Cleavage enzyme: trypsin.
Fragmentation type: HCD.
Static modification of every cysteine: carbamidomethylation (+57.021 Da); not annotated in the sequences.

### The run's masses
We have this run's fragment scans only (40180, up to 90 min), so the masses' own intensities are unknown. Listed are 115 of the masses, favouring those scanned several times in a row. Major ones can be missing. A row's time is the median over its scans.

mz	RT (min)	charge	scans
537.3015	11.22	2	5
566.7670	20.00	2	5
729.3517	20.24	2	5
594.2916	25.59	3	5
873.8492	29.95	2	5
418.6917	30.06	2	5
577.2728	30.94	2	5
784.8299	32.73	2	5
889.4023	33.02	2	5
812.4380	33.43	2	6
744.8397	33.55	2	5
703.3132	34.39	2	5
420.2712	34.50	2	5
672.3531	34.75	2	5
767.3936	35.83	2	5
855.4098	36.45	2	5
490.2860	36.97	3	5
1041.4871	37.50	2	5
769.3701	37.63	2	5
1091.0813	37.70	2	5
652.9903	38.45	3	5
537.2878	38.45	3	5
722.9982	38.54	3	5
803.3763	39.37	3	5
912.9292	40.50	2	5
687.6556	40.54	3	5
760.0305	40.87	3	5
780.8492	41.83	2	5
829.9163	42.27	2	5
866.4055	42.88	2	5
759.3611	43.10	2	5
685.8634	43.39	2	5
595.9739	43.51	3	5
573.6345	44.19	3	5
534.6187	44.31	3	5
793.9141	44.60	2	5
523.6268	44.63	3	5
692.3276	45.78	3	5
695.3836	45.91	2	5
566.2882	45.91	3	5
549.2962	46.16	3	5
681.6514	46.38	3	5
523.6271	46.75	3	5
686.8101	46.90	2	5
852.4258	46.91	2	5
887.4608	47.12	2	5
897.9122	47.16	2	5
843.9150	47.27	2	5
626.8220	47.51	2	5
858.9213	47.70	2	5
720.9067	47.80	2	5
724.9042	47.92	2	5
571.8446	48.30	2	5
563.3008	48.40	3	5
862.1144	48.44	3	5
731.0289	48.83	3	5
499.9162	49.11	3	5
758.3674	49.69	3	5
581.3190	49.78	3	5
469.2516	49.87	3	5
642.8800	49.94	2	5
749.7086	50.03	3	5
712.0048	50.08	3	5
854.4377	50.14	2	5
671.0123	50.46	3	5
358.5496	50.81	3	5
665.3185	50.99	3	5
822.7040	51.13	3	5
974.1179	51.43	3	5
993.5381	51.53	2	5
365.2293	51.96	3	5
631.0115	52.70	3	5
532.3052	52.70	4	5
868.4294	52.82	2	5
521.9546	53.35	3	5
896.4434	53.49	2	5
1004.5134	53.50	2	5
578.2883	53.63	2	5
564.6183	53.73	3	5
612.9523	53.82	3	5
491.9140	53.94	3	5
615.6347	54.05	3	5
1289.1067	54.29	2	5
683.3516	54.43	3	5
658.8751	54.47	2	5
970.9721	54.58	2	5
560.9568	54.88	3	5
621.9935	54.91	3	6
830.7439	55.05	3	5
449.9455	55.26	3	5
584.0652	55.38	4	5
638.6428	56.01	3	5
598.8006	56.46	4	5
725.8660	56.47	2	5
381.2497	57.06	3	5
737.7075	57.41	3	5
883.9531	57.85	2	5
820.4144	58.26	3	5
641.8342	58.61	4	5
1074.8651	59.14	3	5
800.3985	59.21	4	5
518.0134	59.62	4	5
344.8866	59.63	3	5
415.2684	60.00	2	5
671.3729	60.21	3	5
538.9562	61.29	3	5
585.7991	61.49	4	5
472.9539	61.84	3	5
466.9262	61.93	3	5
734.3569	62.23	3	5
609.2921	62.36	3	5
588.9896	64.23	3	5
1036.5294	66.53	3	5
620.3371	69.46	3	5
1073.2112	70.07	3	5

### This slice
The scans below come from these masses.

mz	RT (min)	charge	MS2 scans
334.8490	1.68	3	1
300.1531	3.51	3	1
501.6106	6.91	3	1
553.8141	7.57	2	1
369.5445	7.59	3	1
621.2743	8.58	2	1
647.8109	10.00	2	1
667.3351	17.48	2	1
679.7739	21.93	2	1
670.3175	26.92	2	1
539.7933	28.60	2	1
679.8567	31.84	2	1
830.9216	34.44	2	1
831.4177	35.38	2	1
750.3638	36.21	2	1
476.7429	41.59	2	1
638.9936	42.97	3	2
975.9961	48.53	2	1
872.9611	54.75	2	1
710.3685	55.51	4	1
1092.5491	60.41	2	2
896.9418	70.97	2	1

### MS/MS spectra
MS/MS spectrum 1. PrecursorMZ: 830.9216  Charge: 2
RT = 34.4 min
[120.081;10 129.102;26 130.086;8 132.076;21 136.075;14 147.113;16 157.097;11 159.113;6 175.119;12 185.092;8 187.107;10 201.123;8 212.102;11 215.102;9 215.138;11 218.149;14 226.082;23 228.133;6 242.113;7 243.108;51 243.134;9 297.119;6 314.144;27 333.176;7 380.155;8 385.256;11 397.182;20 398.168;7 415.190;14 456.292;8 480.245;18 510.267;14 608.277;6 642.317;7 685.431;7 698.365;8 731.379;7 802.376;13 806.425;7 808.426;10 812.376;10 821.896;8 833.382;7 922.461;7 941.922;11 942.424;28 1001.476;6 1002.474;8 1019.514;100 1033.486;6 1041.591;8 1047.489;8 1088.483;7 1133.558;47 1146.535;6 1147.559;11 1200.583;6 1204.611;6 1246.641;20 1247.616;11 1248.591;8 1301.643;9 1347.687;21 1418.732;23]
Ions assigned:
m/z 120.081: Imm-F
m/z 129.102: y1-H2O
m/z 130.086: y1-NH3
m/z 147.113: y1
m/z 201.123: y2-NH3
m/z 212.102: internal NP
m/z 215.138: internal TL
m/z 218.149: y2
m/z 226.082: b2-NH3
m/z 228.133: internal LN
m/z 243.108: b2
m/z 297.119: b3-NH3
m/z 314.144: b3
m/z 333.176: y3
m/z 397.182: b4-H2O
m/z 398.168: b4-NH3
m/z 415.190: b4
m/z 480.245: y4
m/z 510.267: y9++
m/z 642.317: b6
m/z 808.426: y7
m/z 922.461: y8
m/z 1019.514: y9
m/z 1133.558: y10
m/z 1246.641: y11
m/z 1347.687: y12
m/z 1418.732: y13
First choice: NQATLNPNNTIFDAK
ID confidence: 0.99

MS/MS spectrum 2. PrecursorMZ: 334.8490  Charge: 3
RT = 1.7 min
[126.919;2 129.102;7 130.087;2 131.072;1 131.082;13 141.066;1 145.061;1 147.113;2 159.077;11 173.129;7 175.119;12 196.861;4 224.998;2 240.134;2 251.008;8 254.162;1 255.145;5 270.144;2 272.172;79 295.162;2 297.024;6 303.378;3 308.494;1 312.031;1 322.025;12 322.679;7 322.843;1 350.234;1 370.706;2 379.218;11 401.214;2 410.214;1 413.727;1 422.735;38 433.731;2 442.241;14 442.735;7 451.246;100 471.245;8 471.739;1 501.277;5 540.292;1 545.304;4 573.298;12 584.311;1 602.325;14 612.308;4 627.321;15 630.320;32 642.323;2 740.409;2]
Ions assigned:
m/z 131.082: a2
m/z 141.066: b2-H2O
m/z 145.061: internal GS
m/z 159.077: b2
m/z 175.119: y1
m/z 254.162: y2-H2O
m/z 255.145: y2-NH3
m/z 272.172: y2
m/z 322.679: y5++
m/z 370.706: y6-NH3++
m/z 379.218: y6++
m/z 401.214: y3
m/z 413.727: y7-H2O++
m/z 422.735: y7++
m/z 442.241: y8-H2O++
m/z 442.735: y8-NH3++
m/z 451.246: y8++
m/z 540.292: y4-NH3
m/z 584.311: b6-H2O
m/z 602.325: b6
m/z 627.321: y5-NH3
m/z 740.409: y6-NH3
First choice: TGSLSREPR
ID confidence: 0.99

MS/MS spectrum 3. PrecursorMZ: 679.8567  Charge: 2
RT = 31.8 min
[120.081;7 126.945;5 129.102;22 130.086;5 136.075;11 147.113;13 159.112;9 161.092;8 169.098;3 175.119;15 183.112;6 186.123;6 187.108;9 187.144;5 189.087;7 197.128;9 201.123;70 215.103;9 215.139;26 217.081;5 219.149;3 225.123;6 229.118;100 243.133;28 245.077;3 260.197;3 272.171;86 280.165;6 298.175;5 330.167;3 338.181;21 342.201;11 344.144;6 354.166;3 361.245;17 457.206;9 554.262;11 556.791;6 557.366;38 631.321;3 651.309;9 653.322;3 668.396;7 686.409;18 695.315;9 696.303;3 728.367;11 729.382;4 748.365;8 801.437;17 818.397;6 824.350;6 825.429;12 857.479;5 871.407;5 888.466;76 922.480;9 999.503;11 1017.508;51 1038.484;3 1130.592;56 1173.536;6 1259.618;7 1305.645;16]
Ions assigned:
m/z 129.102: y1-H2O
m/z 130.086: y1-NH3
m/z 147.113: y1
m/z 187.144: internal TI-CO
m/z 189.087: internal ES-CO
m/z 197.128: internal PV
m/z 201.123: a2
m/z 215.139: internal TI
m/z 217.081: internal ES
m/z 225.123: internal EL-H2O
m/z 229.118: b2
m/z 243.133: internal EL
m/z 245.077: internal DE
m/z 260.197: y2
m/z 280.165: internal PVT-H2O
m/z 298.175: internal PVT
m/z 330.167: internal LES
m/z 342.201: b3
m/z 361.245: y3
m/z 556.791: y10-H2O++
m/z 557.366: y5
m/z 668.396: y6-H2O
m/z 686.409: y6
m/z 801.437: y7
m/z 888.466: y8
m/z 999.503: y9-H2O
m/z 1017.508: y9
m/z 1130.592: y10
First choice: VELESDEPVTIK
ID confidence: 0.99

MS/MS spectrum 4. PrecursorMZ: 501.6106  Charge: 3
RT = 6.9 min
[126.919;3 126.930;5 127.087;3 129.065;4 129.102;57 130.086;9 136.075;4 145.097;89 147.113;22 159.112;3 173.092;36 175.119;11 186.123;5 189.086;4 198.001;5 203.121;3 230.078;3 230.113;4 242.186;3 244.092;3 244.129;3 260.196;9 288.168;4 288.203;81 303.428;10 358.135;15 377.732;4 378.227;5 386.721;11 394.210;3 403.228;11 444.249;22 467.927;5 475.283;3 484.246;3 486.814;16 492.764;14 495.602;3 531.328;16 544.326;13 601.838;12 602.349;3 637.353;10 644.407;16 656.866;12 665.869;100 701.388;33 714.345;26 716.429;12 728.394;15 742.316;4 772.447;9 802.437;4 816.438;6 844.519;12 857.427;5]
Ions assigned:
m/z 129.065: internal AG
m/z 129.102: y1-H2O
m/z 130.086: y1-NH3
m/z 145.097: a2
m/z 147.113: y1
m/z 173.092: b2
m/z 230.113: b3
m/z 242.186: y2-H2O
m/z 244.092: internal GAD
m/z 244.129: internal DK
m/z 260.196: y2
m/z 444.249: y12+++
m/z 467.927: y13+++
m/z 475.283: y4
m/z 486.814: y8++
m/z 495.602: parent-H2O+++
m/z 544.326: y9++
m/z 601.838: y10++
m/z 637.353: y11++
m/z 656.866: y12-H2O++
m/z 665.869: y12++
m/z 701.388: y13++
m/z 716.429: y6
m/z 844.519: y7
First choice: TAGADDKKLQNTLK
ID confidence: 0.99

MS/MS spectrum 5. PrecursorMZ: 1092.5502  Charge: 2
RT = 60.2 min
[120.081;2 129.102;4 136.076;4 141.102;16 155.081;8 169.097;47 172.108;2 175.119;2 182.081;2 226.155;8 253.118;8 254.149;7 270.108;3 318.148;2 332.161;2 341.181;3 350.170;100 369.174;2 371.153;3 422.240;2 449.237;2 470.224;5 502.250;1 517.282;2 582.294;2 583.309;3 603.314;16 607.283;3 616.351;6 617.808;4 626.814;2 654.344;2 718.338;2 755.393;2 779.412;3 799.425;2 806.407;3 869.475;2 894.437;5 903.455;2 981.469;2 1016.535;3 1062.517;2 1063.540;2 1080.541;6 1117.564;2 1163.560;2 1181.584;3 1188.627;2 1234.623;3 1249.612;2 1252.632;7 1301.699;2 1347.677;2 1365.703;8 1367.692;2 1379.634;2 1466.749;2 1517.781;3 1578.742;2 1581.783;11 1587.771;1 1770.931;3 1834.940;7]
Ions assigned:
m/z 136.076: Imm-Y
m/z 141.102: internal PA-CO
m/z 155.081: internal PG
m/z 169.097: internal PA
m/z 182.081: y1
m/z 253.118: y2
m/z 254.149: internal PGV
m/z 270.108: internal DPG
m/z 318.148: internal VM[Oxidation]A
m/z 332.161: y3-H2O
m/z 350.170: y3
m/z 369.174: internal DPGV
m/z 371.153: internal TDPG
m/z 422.240: internal PGVPA
m/z 449.237: y4
m/z 517.282: b5
m/z 582.294: b11-H2O++
m/z 603.314: y6
m/z 616.351: b6
m/z 617.808: b12-H2O++
m/z 626.814: b12++
m/z 718.338: y7
m/z 779.412: b7
m/z 894.437: b8
m/z 981.469: b9
m/z 1016.535: b10-CH4SO
m/z 1062.517: b10-H2O
m/z 1080.541: b10
m/z 1163.560: b11-H2O
m/z 1181.584: b11
m/z 1188.627: b12-CH4SO
m/z 1234.623: b12-H2O
m/z 1252.632: b12
m/z 1301.699: b13-CH4SO
m/z 1365.703: b13
m/z 1466.749: b14
m/z 1517.781: b15-CH4SO
m/z 1581.783: b15
m/z 1770.931: b18-CH4SO
m/z 1834.940: b18
First choice: AKVM[Oxidation]AVYDSVTAITDPGVPAY
ID confidence: 0.99

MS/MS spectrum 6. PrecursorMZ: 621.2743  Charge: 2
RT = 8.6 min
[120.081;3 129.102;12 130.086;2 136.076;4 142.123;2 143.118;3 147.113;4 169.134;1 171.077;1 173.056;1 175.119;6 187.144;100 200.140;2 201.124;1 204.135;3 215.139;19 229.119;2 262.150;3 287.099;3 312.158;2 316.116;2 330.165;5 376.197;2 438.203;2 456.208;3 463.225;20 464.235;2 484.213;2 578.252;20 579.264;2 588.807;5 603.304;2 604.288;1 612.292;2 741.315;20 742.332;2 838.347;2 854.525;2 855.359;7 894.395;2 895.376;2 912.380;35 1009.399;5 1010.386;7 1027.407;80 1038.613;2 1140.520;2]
Ions assigned:
m/z 136.076: Imm-Y
m/z 173.056: internal DG
m/z 175.119: y1
m/z 187.144: a2
m/z 201.124: internal LD-CO
m/z 215.139: b2
m/z 229.119: internal LD
m/z 262.150: y2
m/z 287.099: internal DGN
m/z 312.158: b3-H2O
m/z 330.165: b3
m/z 376.197: y3
m/z 463.225: y4
m/z 578.252: y5
m/z 741.315: y6
m/z 855.359: y7
m/z 912.380: y8
m/z 1009.399: y9-H2O
m/z 1010.386: y9-NH3
m/z 1027.407: y9
First choice: TLDGNYDSNSR
ID confidence: 0.99

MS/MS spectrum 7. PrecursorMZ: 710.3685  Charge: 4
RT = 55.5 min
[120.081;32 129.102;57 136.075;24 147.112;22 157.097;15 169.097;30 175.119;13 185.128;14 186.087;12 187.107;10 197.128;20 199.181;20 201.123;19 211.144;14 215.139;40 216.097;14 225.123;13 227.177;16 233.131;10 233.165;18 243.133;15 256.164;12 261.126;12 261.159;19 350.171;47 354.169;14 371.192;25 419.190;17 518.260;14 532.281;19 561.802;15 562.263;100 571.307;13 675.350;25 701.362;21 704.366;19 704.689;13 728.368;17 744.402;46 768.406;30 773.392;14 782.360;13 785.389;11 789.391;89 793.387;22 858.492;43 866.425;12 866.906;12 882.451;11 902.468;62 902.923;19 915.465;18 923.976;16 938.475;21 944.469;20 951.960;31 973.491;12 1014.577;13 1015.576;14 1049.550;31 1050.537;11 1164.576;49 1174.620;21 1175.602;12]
Ions assigned:
m/z 175.119: y1
m/z 215.139: a2
m/z 225.123: b2-H2O
m/z 243.133: b2
m/z 354.169: b3-H2O
m/z 561.802: y12++
m/z 744.402: y8
m/z 938.475: y10
First choice: ELELDM[Oxidation]NKTNVNGGAIALGHPVGTSGAR picked at isotope +1
ID confidence: 0.30
Competing matches: ELELDM[Oxidation]NKTNVN[Deamidated]GGAIALGHPVGTSGAR - 0.30; none of these - 0.40

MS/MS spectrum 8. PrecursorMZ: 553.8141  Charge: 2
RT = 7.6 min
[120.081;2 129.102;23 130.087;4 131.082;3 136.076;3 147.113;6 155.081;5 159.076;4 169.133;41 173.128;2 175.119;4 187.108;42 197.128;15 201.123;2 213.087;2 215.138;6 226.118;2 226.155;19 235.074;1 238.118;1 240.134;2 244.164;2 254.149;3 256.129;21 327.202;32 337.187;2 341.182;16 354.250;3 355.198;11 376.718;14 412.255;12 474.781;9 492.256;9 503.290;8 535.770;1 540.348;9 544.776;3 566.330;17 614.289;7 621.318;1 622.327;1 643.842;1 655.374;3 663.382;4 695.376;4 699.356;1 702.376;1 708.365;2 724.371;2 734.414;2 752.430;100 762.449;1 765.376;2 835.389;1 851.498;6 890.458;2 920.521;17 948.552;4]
Ions assigned:
m/z 131.082: a2
m/z 155.081: internal GP
m/z 159.076: b2
m/z 169.133: internal PV-CO
m/z 187.108: y2
m/z 197.128: internal PV
m/z 213.087: internal PD
m/z 226.155: internal KP
m/z 238.118: b3-H2O
m/z 254.149: internal GPV
m/z 256.129: b3
m/z 327.202: a4
m/z 337.187: b4-H2O
m/z 341.182: internal PDK
m/z 354.250: internal KPK
m/z 355.198: b4
m/z 376.718: y7++
m/z 412.255: y4
m/z 474.781: y9++
m/z 503.290: y10++
m/z 540.348: y5
m/z 566.330: internal PDKPK
m/z 655.374: y6
m/z 663.382: internal PDKPKP
m/z 695.376: b7
m/z 734.414: y7-H2O
m/z 752.430: y7
m/z 851.498: y8
m/z 920.521: b9
m/z 948.552: y9
First choice: TGPVPDKPKPA
ID confidence: 0.99

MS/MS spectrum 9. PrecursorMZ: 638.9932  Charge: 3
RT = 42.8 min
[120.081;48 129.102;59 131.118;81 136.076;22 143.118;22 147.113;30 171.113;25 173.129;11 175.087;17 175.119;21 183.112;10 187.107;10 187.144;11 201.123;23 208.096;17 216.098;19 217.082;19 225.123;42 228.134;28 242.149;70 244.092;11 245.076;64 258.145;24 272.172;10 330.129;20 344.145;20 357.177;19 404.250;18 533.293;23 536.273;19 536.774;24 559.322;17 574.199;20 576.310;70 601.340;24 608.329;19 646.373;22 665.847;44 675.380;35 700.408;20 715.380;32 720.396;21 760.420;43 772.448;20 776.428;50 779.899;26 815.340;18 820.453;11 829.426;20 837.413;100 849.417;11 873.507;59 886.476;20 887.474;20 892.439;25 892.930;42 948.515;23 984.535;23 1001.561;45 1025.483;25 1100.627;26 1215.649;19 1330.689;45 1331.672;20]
Ions assigned:
m/z 129.102: y1-H2O
m/z 147.113: y1
m/z 216.098: internal QD-CO
m/z 217.082: internal DE-CO
m/z 225.123: b2-NH3
m/z 228.134: internal VQ
m/z 242.149: b2
m/z 244.092: internal QD
m/z 245.076: internal DE
m/z 258.145: y2-H2O
m/z 330.129: internal VDD
m/z 344.145: internal DEV
m/z 357.177: b3
m/z 404.250: y3
m/z 533.293: y4
m/z 608.329: y10++
m/z 646.373: y5
m/z 665.847: y11++
m/z 715.380: y12++
m/z 760.420: y6
m/z 779.899: y13++
m/z 815.340: b7
m/z 837.413: y14++
m/z 873.507: y7
m/z 892.439: y15-H2O++
m/z 892.930: y15-NH3++
m/z 984.535: y8-NH3
m/z 1001.561: y8
m/z 1100.627: y9
m/z 1215.649: y10
m/z 1330.689: y11
First choice: LQDEVDDVQLNLEKEK
ID confidence: 0.99

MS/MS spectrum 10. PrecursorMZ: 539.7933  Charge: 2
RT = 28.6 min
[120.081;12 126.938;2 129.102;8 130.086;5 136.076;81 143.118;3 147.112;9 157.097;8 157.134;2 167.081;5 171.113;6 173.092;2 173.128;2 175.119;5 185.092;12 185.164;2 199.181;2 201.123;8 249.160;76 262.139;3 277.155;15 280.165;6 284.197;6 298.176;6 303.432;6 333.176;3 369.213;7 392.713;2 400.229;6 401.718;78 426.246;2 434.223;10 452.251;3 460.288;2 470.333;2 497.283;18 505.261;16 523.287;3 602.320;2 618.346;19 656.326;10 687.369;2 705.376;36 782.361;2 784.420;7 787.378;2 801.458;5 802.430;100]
Ions assigned:
m/z 129.102: y1-H2O
m/z 130.086: y1-NH3
m/z 136.076: Imm-Y
m/z 147.112: y1
m/z 157.097: internal PS-CO
m/z 167.081: internal PS-H2O
m/z 173.092: internal AT
m/z 173.128: internal SL-CO
m/z 185.092: internal PS
m/z 201.123: internal SL
m/z 249.160: a2
m/z 262.139: y2
m/z 277.155: b2
m/z 280.165: internal LPS-H2O
m/z 298.176: internal LPS
m/z 333.176: y3
m/z 369.213: internal PSLA
m/z 392.713: y8-H2O++
m/z 401.718: y8++
m/z 434.223: y4
m/z 505.261: y5
m/z 618.346: y6
m/z 687.369: y7-H2O
m/z 705.376: y7
m/z 784.420: y8-H2O
m/z 802.430: y8
First choice: YLPSLATADK
ID confidence: 0.99

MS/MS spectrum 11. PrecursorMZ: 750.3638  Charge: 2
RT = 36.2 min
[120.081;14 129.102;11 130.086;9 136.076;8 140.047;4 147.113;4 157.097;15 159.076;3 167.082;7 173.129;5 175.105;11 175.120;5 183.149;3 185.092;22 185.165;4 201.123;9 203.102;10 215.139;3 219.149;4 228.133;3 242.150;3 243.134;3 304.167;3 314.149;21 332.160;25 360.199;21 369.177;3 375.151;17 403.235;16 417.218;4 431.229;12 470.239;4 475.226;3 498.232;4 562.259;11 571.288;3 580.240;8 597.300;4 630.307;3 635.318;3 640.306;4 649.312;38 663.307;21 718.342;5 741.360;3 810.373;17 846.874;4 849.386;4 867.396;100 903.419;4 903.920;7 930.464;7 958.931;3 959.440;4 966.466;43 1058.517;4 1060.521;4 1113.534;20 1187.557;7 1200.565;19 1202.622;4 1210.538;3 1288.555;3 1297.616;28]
Ions assigned:
m/z 120.081: Imm-F
m/z 129.102: internal VG-CO
m/z 157.097: internal VG
m/z 175.105: a2
m/z 175.120: y1
m/z 185.092: b2-H2O
m/z 203.102: b2
m/z 304.167: internal FVG
m/z 314.149: internal PSF-H2O
m/z 332.160: internal PSF
m/z 360.199: y3
m/z 369.177: b4-H2O
m/z 431.229: internal PSFV
m/z 475.226: y4
m/z 562.259: y5
m/z 635.318: internal PSFVGF
m/z 640.306: y12-H2O++
m/z 649.312: y12++
m/z 663.307: y6
m/z 741.360: parent-H2O++
m/z 810.373: y7
m/z 849.386: y8-H2O
m/z 867.396: y8
m/z 966.466: y9
m/z 1113.534: y10
m/z 1200.565: y11
m/z 1297.616: y12
First choice: TTPSFVGFTSDGQR
ID confidence: 0.99

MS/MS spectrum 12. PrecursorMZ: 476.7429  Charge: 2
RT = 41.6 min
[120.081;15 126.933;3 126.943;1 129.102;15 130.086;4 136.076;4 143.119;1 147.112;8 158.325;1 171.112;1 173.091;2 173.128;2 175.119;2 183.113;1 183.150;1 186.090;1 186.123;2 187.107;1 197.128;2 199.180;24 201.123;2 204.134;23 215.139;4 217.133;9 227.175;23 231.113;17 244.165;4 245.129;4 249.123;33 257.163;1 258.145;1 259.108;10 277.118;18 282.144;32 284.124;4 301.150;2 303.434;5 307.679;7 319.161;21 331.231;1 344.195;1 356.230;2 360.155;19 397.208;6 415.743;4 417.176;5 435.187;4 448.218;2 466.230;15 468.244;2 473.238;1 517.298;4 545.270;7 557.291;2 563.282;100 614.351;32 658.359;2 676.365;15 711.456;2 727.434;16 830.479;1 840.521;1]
Ions assigned:
m/z 120.081: Imm-F
m/z 129.102: y1-H2O
m/z 130.086: y1-NH3
m/z 147.112: y1
m/z 186.123: y2-H2O
m/z 187.107: y2-NH3
m/z 204.134: y2
m/z 217.133: internal PF-CO
m/z 245.129: internal PF
m/z 249.123: a2
m/z 259.108: b2-H2O
m/z 277.118: b2
m/z 282.144: y5++
m/z 301.150: y3-H2O
m/z 319.161: y3
m/z 360.155: internal PFD
m/z 417.176: internal PFDG
m/z 448.218: y4-H2O
m/z 466.230: y4
m/z 473.238: internal LPFD
m/z 545.270: y5-H2O
m/z 563.282: y5
m/z 658.359: y6-H2O
m/z 676.365: y6
First choice: EFLPFDGK
ID confidence: 0.99

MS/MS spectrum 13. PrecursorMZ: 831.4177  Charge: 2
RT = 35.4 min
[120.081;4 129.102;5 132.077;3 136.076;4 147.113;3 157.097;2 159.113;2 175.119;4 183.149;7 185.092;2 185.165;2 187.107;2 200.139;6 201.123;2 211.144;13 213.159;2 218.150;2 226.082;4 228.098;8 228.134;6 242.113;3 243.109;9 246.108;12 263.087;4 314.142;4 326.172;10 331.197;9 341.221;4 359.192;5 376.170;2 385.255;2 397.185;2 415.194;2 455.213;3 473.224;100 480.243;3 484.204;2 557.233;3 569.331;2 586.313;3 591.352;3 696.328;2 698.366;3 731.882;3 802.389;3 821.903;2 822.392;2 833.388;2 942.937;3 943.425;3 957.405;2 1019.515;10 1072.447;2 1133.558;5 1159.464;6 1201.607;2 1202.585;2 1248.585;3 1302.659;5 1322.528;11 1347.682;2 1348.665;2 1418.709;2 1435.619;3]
Ions assigned:
m/z 120.081: Imm-F
m/z 129.102: y1-H2O
m/z 147.113: y1
m/z 200.139: y2-H2O
m/z 201.123: y2-NH3
m/z 218.150: y2
m/z 226.082: b2-NH3
m/z 243.109: b2
m/z 314.142: b3
m/z 397.185: b4-H2O
m/z 415.194: b4
m/z 480.243: y4
m/z 821.903: parent-H2O++
m/z 1019.515: y9
m/z 1133.558: y10
m/z 1347.682: y12
m/z 1418.709: y13
First choice: NQATLNPNNTIFDAK picked at isotope +1
ID confidence: 0.99

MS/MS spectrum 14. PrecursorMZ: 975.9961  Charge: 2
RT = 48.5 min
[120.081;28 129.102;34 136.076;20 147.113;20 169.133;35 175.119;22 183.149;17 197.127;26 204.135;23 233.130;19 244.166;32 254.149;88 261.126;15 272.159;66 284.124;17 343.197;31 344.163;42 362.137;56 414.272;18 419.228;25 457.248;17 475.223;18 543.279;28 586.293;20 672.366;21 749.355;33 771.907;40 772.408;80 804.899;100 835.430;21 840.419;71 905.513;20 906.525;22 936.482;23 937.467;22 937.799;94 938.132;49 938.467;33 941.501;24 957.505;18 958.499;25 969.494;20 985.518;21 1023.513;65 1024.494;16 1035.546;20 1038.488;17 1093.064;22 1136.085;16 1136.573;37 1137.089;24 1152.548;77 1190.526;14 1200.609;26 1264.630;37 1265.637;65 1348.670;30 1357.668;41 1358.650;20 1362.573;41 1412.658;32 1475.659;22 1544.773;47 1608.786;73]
Ions assigned:
m/z 129.102: y1-H2O
m/z 136.076: Imm-Y
m/z 147.113: y1
m/z 204.135: y2
m/z 244.166: a3
m/z 254.149: b3-H2O
m/z 272.159: b3
m/z 343.197: b4
m/z 344.163: internal PVM[Oxidation]
m/z 414.272: y4
m/z 457.248: internal PVM[Oxidation]I
m/z 586.293: internal PVM[Oxidation]IE
m/z 672.366: y7
m/z 804.899: y15++
m/z 835.430: y8
m/z 840.419: y16++
m/z 936.482: y9
m/z 1023.513: y10
m/z 1152.548: y11
m/z 1265.637: y12
m/z 1348.670: y13-CH4SO
m/z 1412.658: y13
m/z 1608.786: y15
First choice: ASIAPVM[Oxidation]IESTYNSGPLGK
ID confidence: 0.99

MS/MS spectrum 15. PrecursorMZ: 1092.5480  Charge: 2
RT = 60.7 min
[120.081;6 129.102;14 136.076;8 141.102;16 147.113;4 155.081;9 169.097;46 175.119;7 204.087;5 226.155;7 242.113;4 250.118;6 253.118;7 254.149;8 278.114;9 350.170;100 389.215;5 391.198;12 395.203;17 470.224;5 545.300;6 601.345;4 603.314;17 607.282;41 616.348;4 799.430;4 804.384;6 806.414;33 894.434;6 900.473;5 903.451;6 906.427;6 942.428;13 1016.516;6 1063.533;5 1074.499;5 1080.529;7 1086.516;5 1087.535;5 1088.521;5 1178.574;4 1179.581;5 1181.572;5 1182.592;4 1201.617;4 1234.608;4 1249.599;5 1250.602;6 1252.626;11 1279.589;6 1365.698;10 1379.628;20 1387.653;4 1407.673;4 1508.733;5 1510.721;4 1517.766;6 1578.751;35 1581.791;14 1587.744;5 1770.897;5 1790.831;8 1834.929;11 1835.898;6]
The same precursor as scan 5 and at about the same time. Shared peaks include that scan's b11, b12, b13, b15, b18, y2, y3 and y6.
Ions assigned:
m/z 136.076: Imm-Y
m/z 253.118: y2
m/z 254.149: internal PGV
m/z 350.170: y3
m/z 603.314: y6
m/z 616.348: b6
m/z 894.434: b8
m/z 1080.529: b10
m/z 1181.572: b11
m/z 1234.608: b12-H2O
m/z 1252.626: b12
m/z 1365.698: b13
m/z 1387.653: y14-H2O
m/z 1581.791: b15
m/z 1834.929: b18
First choice: AKVM[Oxidation]AVYDSVTAITDPGVPAY
ID confidence: 0.90

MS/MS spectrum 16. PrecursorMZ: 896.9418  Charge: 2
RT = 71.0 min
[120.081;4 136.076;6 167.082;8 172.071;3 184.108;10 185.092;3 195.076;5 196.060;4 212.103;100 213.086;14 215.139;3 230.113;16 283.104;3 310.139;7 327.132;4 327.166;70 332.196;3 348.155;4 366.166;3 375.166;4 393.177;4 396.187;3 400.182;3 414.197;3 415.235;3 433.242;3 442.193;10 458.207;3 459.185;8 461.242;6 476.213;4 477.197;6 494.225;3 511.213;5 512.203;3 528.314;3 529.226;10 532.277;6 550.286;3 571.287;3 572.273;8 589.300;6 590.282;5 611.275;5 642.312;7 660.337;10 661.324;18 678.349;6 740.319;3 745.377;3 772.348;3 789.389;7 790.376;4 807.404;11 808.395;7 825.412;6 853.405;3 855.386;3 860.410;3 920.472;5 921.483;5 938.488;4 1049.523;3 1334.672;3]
Ions assigned:
m/z 120.081: Imm-F
m/z 136.076: Imm-Y
m/z 172.071: internal GN
m/z 212.103: b2-H2O
m/z 213.086: b2-NH3
m/z 215.139: internal TL
m/z 230.113: b2
m/z 310.139: y3-NH3
m/z 327.132: internal DPN
m/z 327.166: y3
m/z 332.196: internal LAF
m/z 348.155: internal TYT-H2O
m/z 366.166: internal TYT
m/z 375.166: b3-H2O
m/z 393.177: b3
m/z 400.182: internal GNLD
m/z 414.197: internal IEGN
m/z 433.242: internal TLAF
m/z 442.193: y4
m/z 461.242: internal AFIE
m/z 476.213: b4-H2O
m/z 477.197: b4-NH3
m/z 494.225: b4
m/z 589.300: b5-H2O
m/z 590.282: b5-NH3
m/z 660.337: b6-H2O
m/z 661.324: b6-NH3
m/z 678.349: b6
m/z 807.404: b7-H2O
m/z 808.395: b7-NH3
m/z 825.412: b7
m/z 855.386: y8
m/z 1049.523: b9-H2O
m/z 1334.672: b12-NH3
First choice: QTYTLAFIEGNLDPNP
ID confidence: 0.99

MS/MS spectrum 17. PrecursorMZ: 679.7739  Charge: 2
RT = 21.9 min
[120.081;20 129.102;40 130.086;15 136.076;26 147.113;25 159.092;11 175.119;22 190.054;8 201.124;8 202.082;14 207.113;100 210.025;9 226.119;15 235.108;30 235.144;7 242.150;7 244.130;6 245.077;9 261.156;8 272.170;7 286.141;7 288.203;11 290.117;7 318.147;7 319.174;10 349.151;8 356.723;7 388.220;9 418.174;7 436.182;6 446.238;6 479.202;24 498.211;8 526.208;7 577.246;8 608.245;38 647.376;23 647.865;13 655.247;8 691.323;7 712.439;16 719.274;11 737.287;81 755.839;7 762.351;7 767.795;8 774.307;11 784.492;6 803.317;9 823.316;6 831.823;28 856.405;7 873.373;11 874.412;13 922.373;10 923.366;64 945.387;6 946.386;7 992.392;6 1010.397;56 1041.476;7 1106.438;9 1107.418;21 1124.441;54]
Ions assigned:
m/z 120.081: Imm-F
m/z 159.092: Imm-W
m/z 175.119: y1
m/z 202.082: internal NS
m/z 207.113: a2
m/z 235.108: b2
m/z 319.174: y3
m/z 349.151: b3
m/z 418.174: b4-H2O
m/z 436.182: b4
m/z 479.202: y4
m/z 608.245: y5
m/z 719.274: y6-H2O
m/z 737.287: y6
m/z 923.366: y7
m/z 992.392: y8-H2O
m/z 1010.397: y8
m/z 1106.438: y9-H2O
m/z 1107.418: y9-NH3
m/z 1124.441: y9
First choice: SFNSWEECGSR
ID confidence: 0.99

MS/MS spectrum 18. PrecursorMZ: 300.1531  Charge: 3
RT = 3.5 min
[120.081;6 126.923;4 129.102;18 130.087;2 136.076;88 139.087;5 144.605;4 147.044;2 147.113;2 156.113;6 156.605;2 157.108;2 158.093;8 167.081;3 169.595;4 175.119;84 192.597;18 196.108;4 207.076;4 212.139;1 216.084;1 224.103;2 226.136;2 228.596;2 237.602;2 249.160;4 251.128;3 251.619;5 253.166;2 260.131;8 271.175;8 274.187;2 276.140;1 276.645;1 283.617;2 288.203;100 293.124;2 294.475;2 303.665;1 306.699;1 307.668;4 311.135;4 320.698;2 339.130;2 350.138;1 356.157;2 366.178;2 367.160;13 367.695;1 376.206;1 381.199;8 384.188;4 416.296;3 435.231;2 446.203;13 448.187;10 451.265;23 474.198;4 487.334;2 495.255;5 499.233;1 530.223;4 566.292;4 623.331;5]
Ions assigned:
m/z 136.076: Imm-Y
m/z 144.605: y2++
m/z 157.108: y1-H2O
m/z 158.093: y1-NH3
m/z 167.081: b3++
m/z 175.119: y1
m/z 212.139: b2-CH4SO
m/z 216.084: b4-NH3++
m/z 226.136: y3++
m/z 271.175: y2-NH3
m/z 276.140: b2
m/z 288.203: y2
m/z 294.475: parent-NH3+++
m/z 367.695: y6-NH3++
m/z 376.206: y6++
m/z 384.188: b4-CH4SO
m/z 448.187: b4
m/z 451.265: y3
m/z 566.292: y4
First choice: M[Oxidation]KGDYLR
ID confidence: 0.99

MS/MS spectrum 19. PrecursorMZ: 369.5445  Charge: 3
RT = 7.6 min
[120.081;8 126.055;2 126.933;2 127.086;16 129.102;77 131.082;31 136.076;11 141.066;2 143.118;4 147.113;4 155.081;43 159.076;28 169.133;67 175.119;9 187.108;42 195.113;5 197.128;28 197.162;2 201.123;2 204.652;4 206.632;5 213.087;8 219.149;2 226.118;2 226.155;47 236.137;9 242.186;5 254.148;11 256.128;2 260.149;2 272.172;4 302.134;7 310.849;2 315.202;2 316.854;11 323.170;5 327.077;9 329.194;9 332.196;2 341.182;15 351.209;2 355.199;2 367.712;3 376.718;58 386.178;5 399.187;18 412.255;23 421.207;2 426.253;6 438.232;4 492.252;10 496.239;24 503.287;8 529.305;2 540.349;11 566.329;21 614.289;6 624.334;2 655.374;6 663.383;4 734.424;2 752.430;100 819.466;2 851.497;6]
The same neutral mass as scan 8, in a different charge state and at about the same time. The peaks in common include that scan's y2, y4, y5, y6, y7, y7++, y8 and y10++.
Ions assigned:
m/z 131.082: a2
m/z 141.066: b2-H2O
m/z 159.076: b2
m/z 187.108: y2
m/z 206.632: y4++
m/z 254.148: internal GPV
m/z 256.128: b3
m/z 315.202: y3
m/z 316.854: y9+++
m/z 341.182: internal PDK
m/z 355.199: b4
m/z 367.712: y7-H2O++
m/z 376.718: y7++
m/z 412.255: y4
m/z 426.253: y8++
m/z 438.232: internal PDKP
m/z 503.287: y10++
m/z 540.349: y5
m/z 566.329: internal PDKPK
m/z 655.374: y6
m/z 663.383: internal PDKPKP
m/z 734.424: y7-H2O
m/z 752.430: y7
m/z 851.497: y8
First choice: TGPVPDKPKPA
ID confidence: 0.99

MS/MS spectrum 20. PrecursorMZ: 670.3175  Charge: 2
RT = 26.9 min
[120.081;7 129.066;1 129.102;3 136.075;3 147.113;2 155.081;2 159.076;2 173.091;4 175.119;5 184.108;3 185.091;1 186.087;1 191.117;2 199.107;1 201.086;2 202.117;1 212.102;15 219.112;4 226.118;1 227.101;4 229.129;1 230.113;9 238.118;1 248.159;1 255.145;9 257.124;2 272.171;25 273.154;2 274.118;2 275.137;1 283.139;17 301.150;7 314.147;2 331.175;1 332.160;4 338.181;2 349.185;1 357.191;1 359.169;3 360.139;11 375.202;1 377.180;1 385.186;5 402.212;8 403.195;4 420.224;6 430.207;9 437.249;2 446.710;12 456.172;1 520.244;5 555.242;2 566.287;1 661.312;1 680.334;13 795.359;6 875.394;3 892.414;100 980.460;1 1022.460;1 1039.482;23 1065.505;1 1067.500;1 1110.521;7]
Ions assigned:
m/z 120.081: Imm-F
m/z 129.066: b2
m/z 136.075: Imm-Y
m/z 155.081: internal TA-H2O
m/z 159.076: internal GT
m/z 173.091: internal TA
m/z 175.119: y1
m/z 191.117: internal AF-CO
m/z 202.117: a3
m/z 212.102: b3-H2O
m/z 219.112: internal AF
m/z 230.113: b3
m/z 273.154: a4
m/z 283.139: b4-H2O
m/z 301.150: b4
m/z 338.181: y2
m/z 377.180: internal GTAF
m/z 420.224: y3-NH3
m/z 430.207: b5-H2O
m/z 437.249: y3
m/z 446.710: y7++
m/z 456.172: internal PDNE
m/z 520.244: y8++
m/z 555.242: internal PDNEV
m/z 566.287: y4
m/z 661.312: parent-H2O++
m/z 680.334: y5
m/z 795.359: y6
m/z 875.394: y7-NH3
m/z 892.414: y7
m/z 1022.460: y8-NH3
m/z 1039.482: y8
m/z 1110.521: y9
First choice: AGTAFPDNEVYR
ID confidence: 0.99

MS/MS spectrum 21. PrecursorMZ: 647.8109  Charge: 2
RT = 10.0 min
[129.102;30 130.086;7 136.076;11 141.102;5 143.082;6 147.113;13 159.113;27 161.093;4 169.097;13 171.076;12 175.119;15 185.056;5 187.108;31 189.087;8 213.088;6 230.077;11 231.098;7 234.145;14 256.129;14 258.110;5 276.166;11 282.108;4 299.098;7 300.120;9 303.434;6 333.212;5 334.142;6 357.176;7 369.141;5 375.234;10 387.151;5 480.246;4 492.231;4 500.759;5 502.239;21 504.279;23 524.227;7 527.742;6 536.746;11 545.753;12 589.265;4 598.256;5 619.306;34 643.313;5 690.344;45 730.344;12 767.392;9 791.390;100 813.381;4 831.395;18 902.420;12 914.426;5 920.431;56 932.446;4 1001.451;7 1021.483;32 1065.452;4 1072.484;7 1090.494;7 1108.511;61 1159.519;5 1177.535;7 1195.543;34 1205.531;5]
Ions assigned:
m/z 159.113: a2
m/z 161.093: internal ST-CO
m/z 169.097: b2-H2O
m/z 171.076: internal ST-H2O
m/z 175.119: y1
m/z 187.108: b2
m/z 189.087: internal ST
m/z 213.088: internal TE-H2O
m/z 231.098: internal TE
m/z 256.129: b3-H2O
m/z 276.166: y2
m/z 357.176: b4-H2O
m/z 375.234: y3
m/z 502.239: y9-H2O++
m/z 504.279: y4
m/z 545.753: y10-H2O++
m/z 589.265: y11-H2O++
m/z 619.306: y5
m/z 690.344: y6
m/z 791.390: y7
m/z 902.420: y8-H2O
m/z 920.431: y8
m/z 1001.451: b10-H2O
m/z 1021.483: y9
m/z 1090.494: y10-H2O
m/z 1108.511: y10
m/z 1177.535: y11-H2O
m/z 1195.543: y11
First choice: VSSTETADEVTR
ID confidence: 0.99
Probably co-isolated: DNSM[Oxidation]TSYM[Oxidation]VSK, charge 2, m/z 647.77; its peaks: y1 147.113, b2 230.077, y2 234.145, y3 333.212, y4 480.246, y5 643.313, y6 730.344, y7 831.395, y9 1065.452

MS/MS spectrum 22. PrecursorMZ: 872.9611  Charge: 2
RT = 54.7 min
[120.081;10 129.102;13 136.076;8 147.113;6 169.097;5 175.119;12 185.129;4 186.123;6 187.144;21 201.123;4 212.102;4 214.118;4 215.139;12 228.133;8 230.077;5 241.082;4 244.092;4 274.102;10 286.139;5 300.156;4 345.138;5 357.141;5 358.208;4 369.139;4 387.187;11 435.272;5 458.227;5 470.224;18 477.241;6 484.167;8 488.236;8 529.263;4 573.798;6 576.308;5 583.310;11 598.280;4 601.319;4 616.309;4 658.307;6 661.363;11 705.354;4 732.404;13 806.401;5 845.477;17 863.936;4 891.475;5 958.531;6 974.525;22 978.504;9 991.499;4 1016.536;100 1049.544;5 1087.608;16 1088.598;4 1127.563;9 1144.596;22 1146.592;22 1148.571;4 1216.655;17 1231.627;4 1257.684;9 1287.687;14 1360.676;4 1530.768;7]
Ions assigned:
m/z 175.119: y1
m/z 212.102: b3-H2O
m/z 274.102: internal ASD
m/z 300.156: internal DLA
m/z 345.138: b4
m/z 387.187: internal ASDL
m/z 458.227: b5
m/z 529.263: b6
m/z 658.307: b7
m/z 661.363: y6
m/z 732.404: y7
m/z 845.477: y8
m/z 974.525: y9
m/z 1087.608: y10
m/z 1216.655: y11
m/z 1287.687: y12
First choice: AASDLAEIELASTNAIR
ID confidence: 0.99

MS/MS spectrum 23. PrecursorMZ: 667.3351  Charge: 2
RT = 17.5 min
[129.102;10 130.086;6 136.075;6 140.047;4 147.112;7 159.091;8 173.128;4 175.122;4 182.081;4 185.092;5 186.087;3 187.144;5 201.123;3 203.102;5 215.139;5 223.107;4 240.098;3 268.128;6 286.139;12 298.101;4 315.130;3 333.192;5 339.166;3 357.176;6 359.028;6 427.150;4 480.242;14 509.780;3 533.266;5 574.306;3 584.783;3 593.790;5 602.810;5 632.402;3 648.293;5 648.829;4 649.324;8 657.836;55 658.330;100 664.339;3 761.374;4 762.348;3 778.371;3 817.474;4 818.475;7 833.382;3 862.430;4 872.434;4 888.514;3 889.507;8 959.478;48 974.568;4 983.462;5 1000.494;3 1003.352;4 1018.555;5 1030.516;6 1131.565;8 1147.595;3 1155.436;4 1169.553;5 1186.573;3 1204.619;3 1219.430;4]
Ions assigned:
m/z 175.122: y1
m/z 185.092: b2-H2O
m/z 187.144: internal TL-CO
m/z 203.102: b2
m/z 215.139: internal TL
m/z 286.139: b3-H2O
m/z 357.176: b4-H2O
m/z 480.242: y9++
m/z 533.266: y5
m/z 648.293: y6
m/z 658.330: parent-H2O++
m/z 761.374: y7
m/z 862.430: y8
m/z 959.478: y9
m/z 1030.516: y10
m/z 1131.565: y11
First choice: TTTAPTLDEGATR
ID confidence: 0.99

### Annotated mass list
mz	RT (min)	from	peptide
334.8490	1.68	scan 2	TGSLSREPR
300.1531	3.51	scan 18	M[Oxidation]KGDYLR
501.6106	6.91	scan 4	TAGADDKKLQNTLK
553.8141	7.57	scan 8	TGPVPDKPKPA
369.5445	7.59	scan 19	TGPVPDKPKPA
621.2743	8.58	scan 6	TLDGNYDSNSR
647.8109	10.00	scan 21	VSSTETADEVTR
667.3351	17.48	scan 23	TTTAPTLDEGATR
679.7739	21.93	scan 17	SFNSWEECGSR
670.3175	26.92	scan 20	AGTAFPDNEVYR
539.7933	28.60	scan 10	YLPSLATADK
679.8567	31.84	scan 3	VELESDEPVTIK
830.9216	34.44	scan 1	NQATLNPNNTIFDAK
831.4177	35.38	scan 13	NQATLNPNNTIFDAK picked at isotope +1
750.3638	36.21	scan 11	TTPSFVGFTSDGQR
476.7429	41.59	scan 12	EFLPFDGK
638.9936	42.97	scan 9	LQDEVDDVQLNLEKEK
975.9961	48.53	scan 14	ASIAPVM[Oxidation]IESTYNSGPLGK
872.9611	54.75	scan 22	AASDLAEIELASTNAIR
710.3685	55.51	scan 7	ELELDM[Oxidation]NKTNVNGGAIALGHPVGTSGAR picked at isotope +1 (only a guess)
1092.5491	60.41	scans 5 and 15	AKVM[Oxidation]AVYDSVTAITDPGVPAY
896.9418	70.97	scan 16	QTYTLAFIEGNLDPNP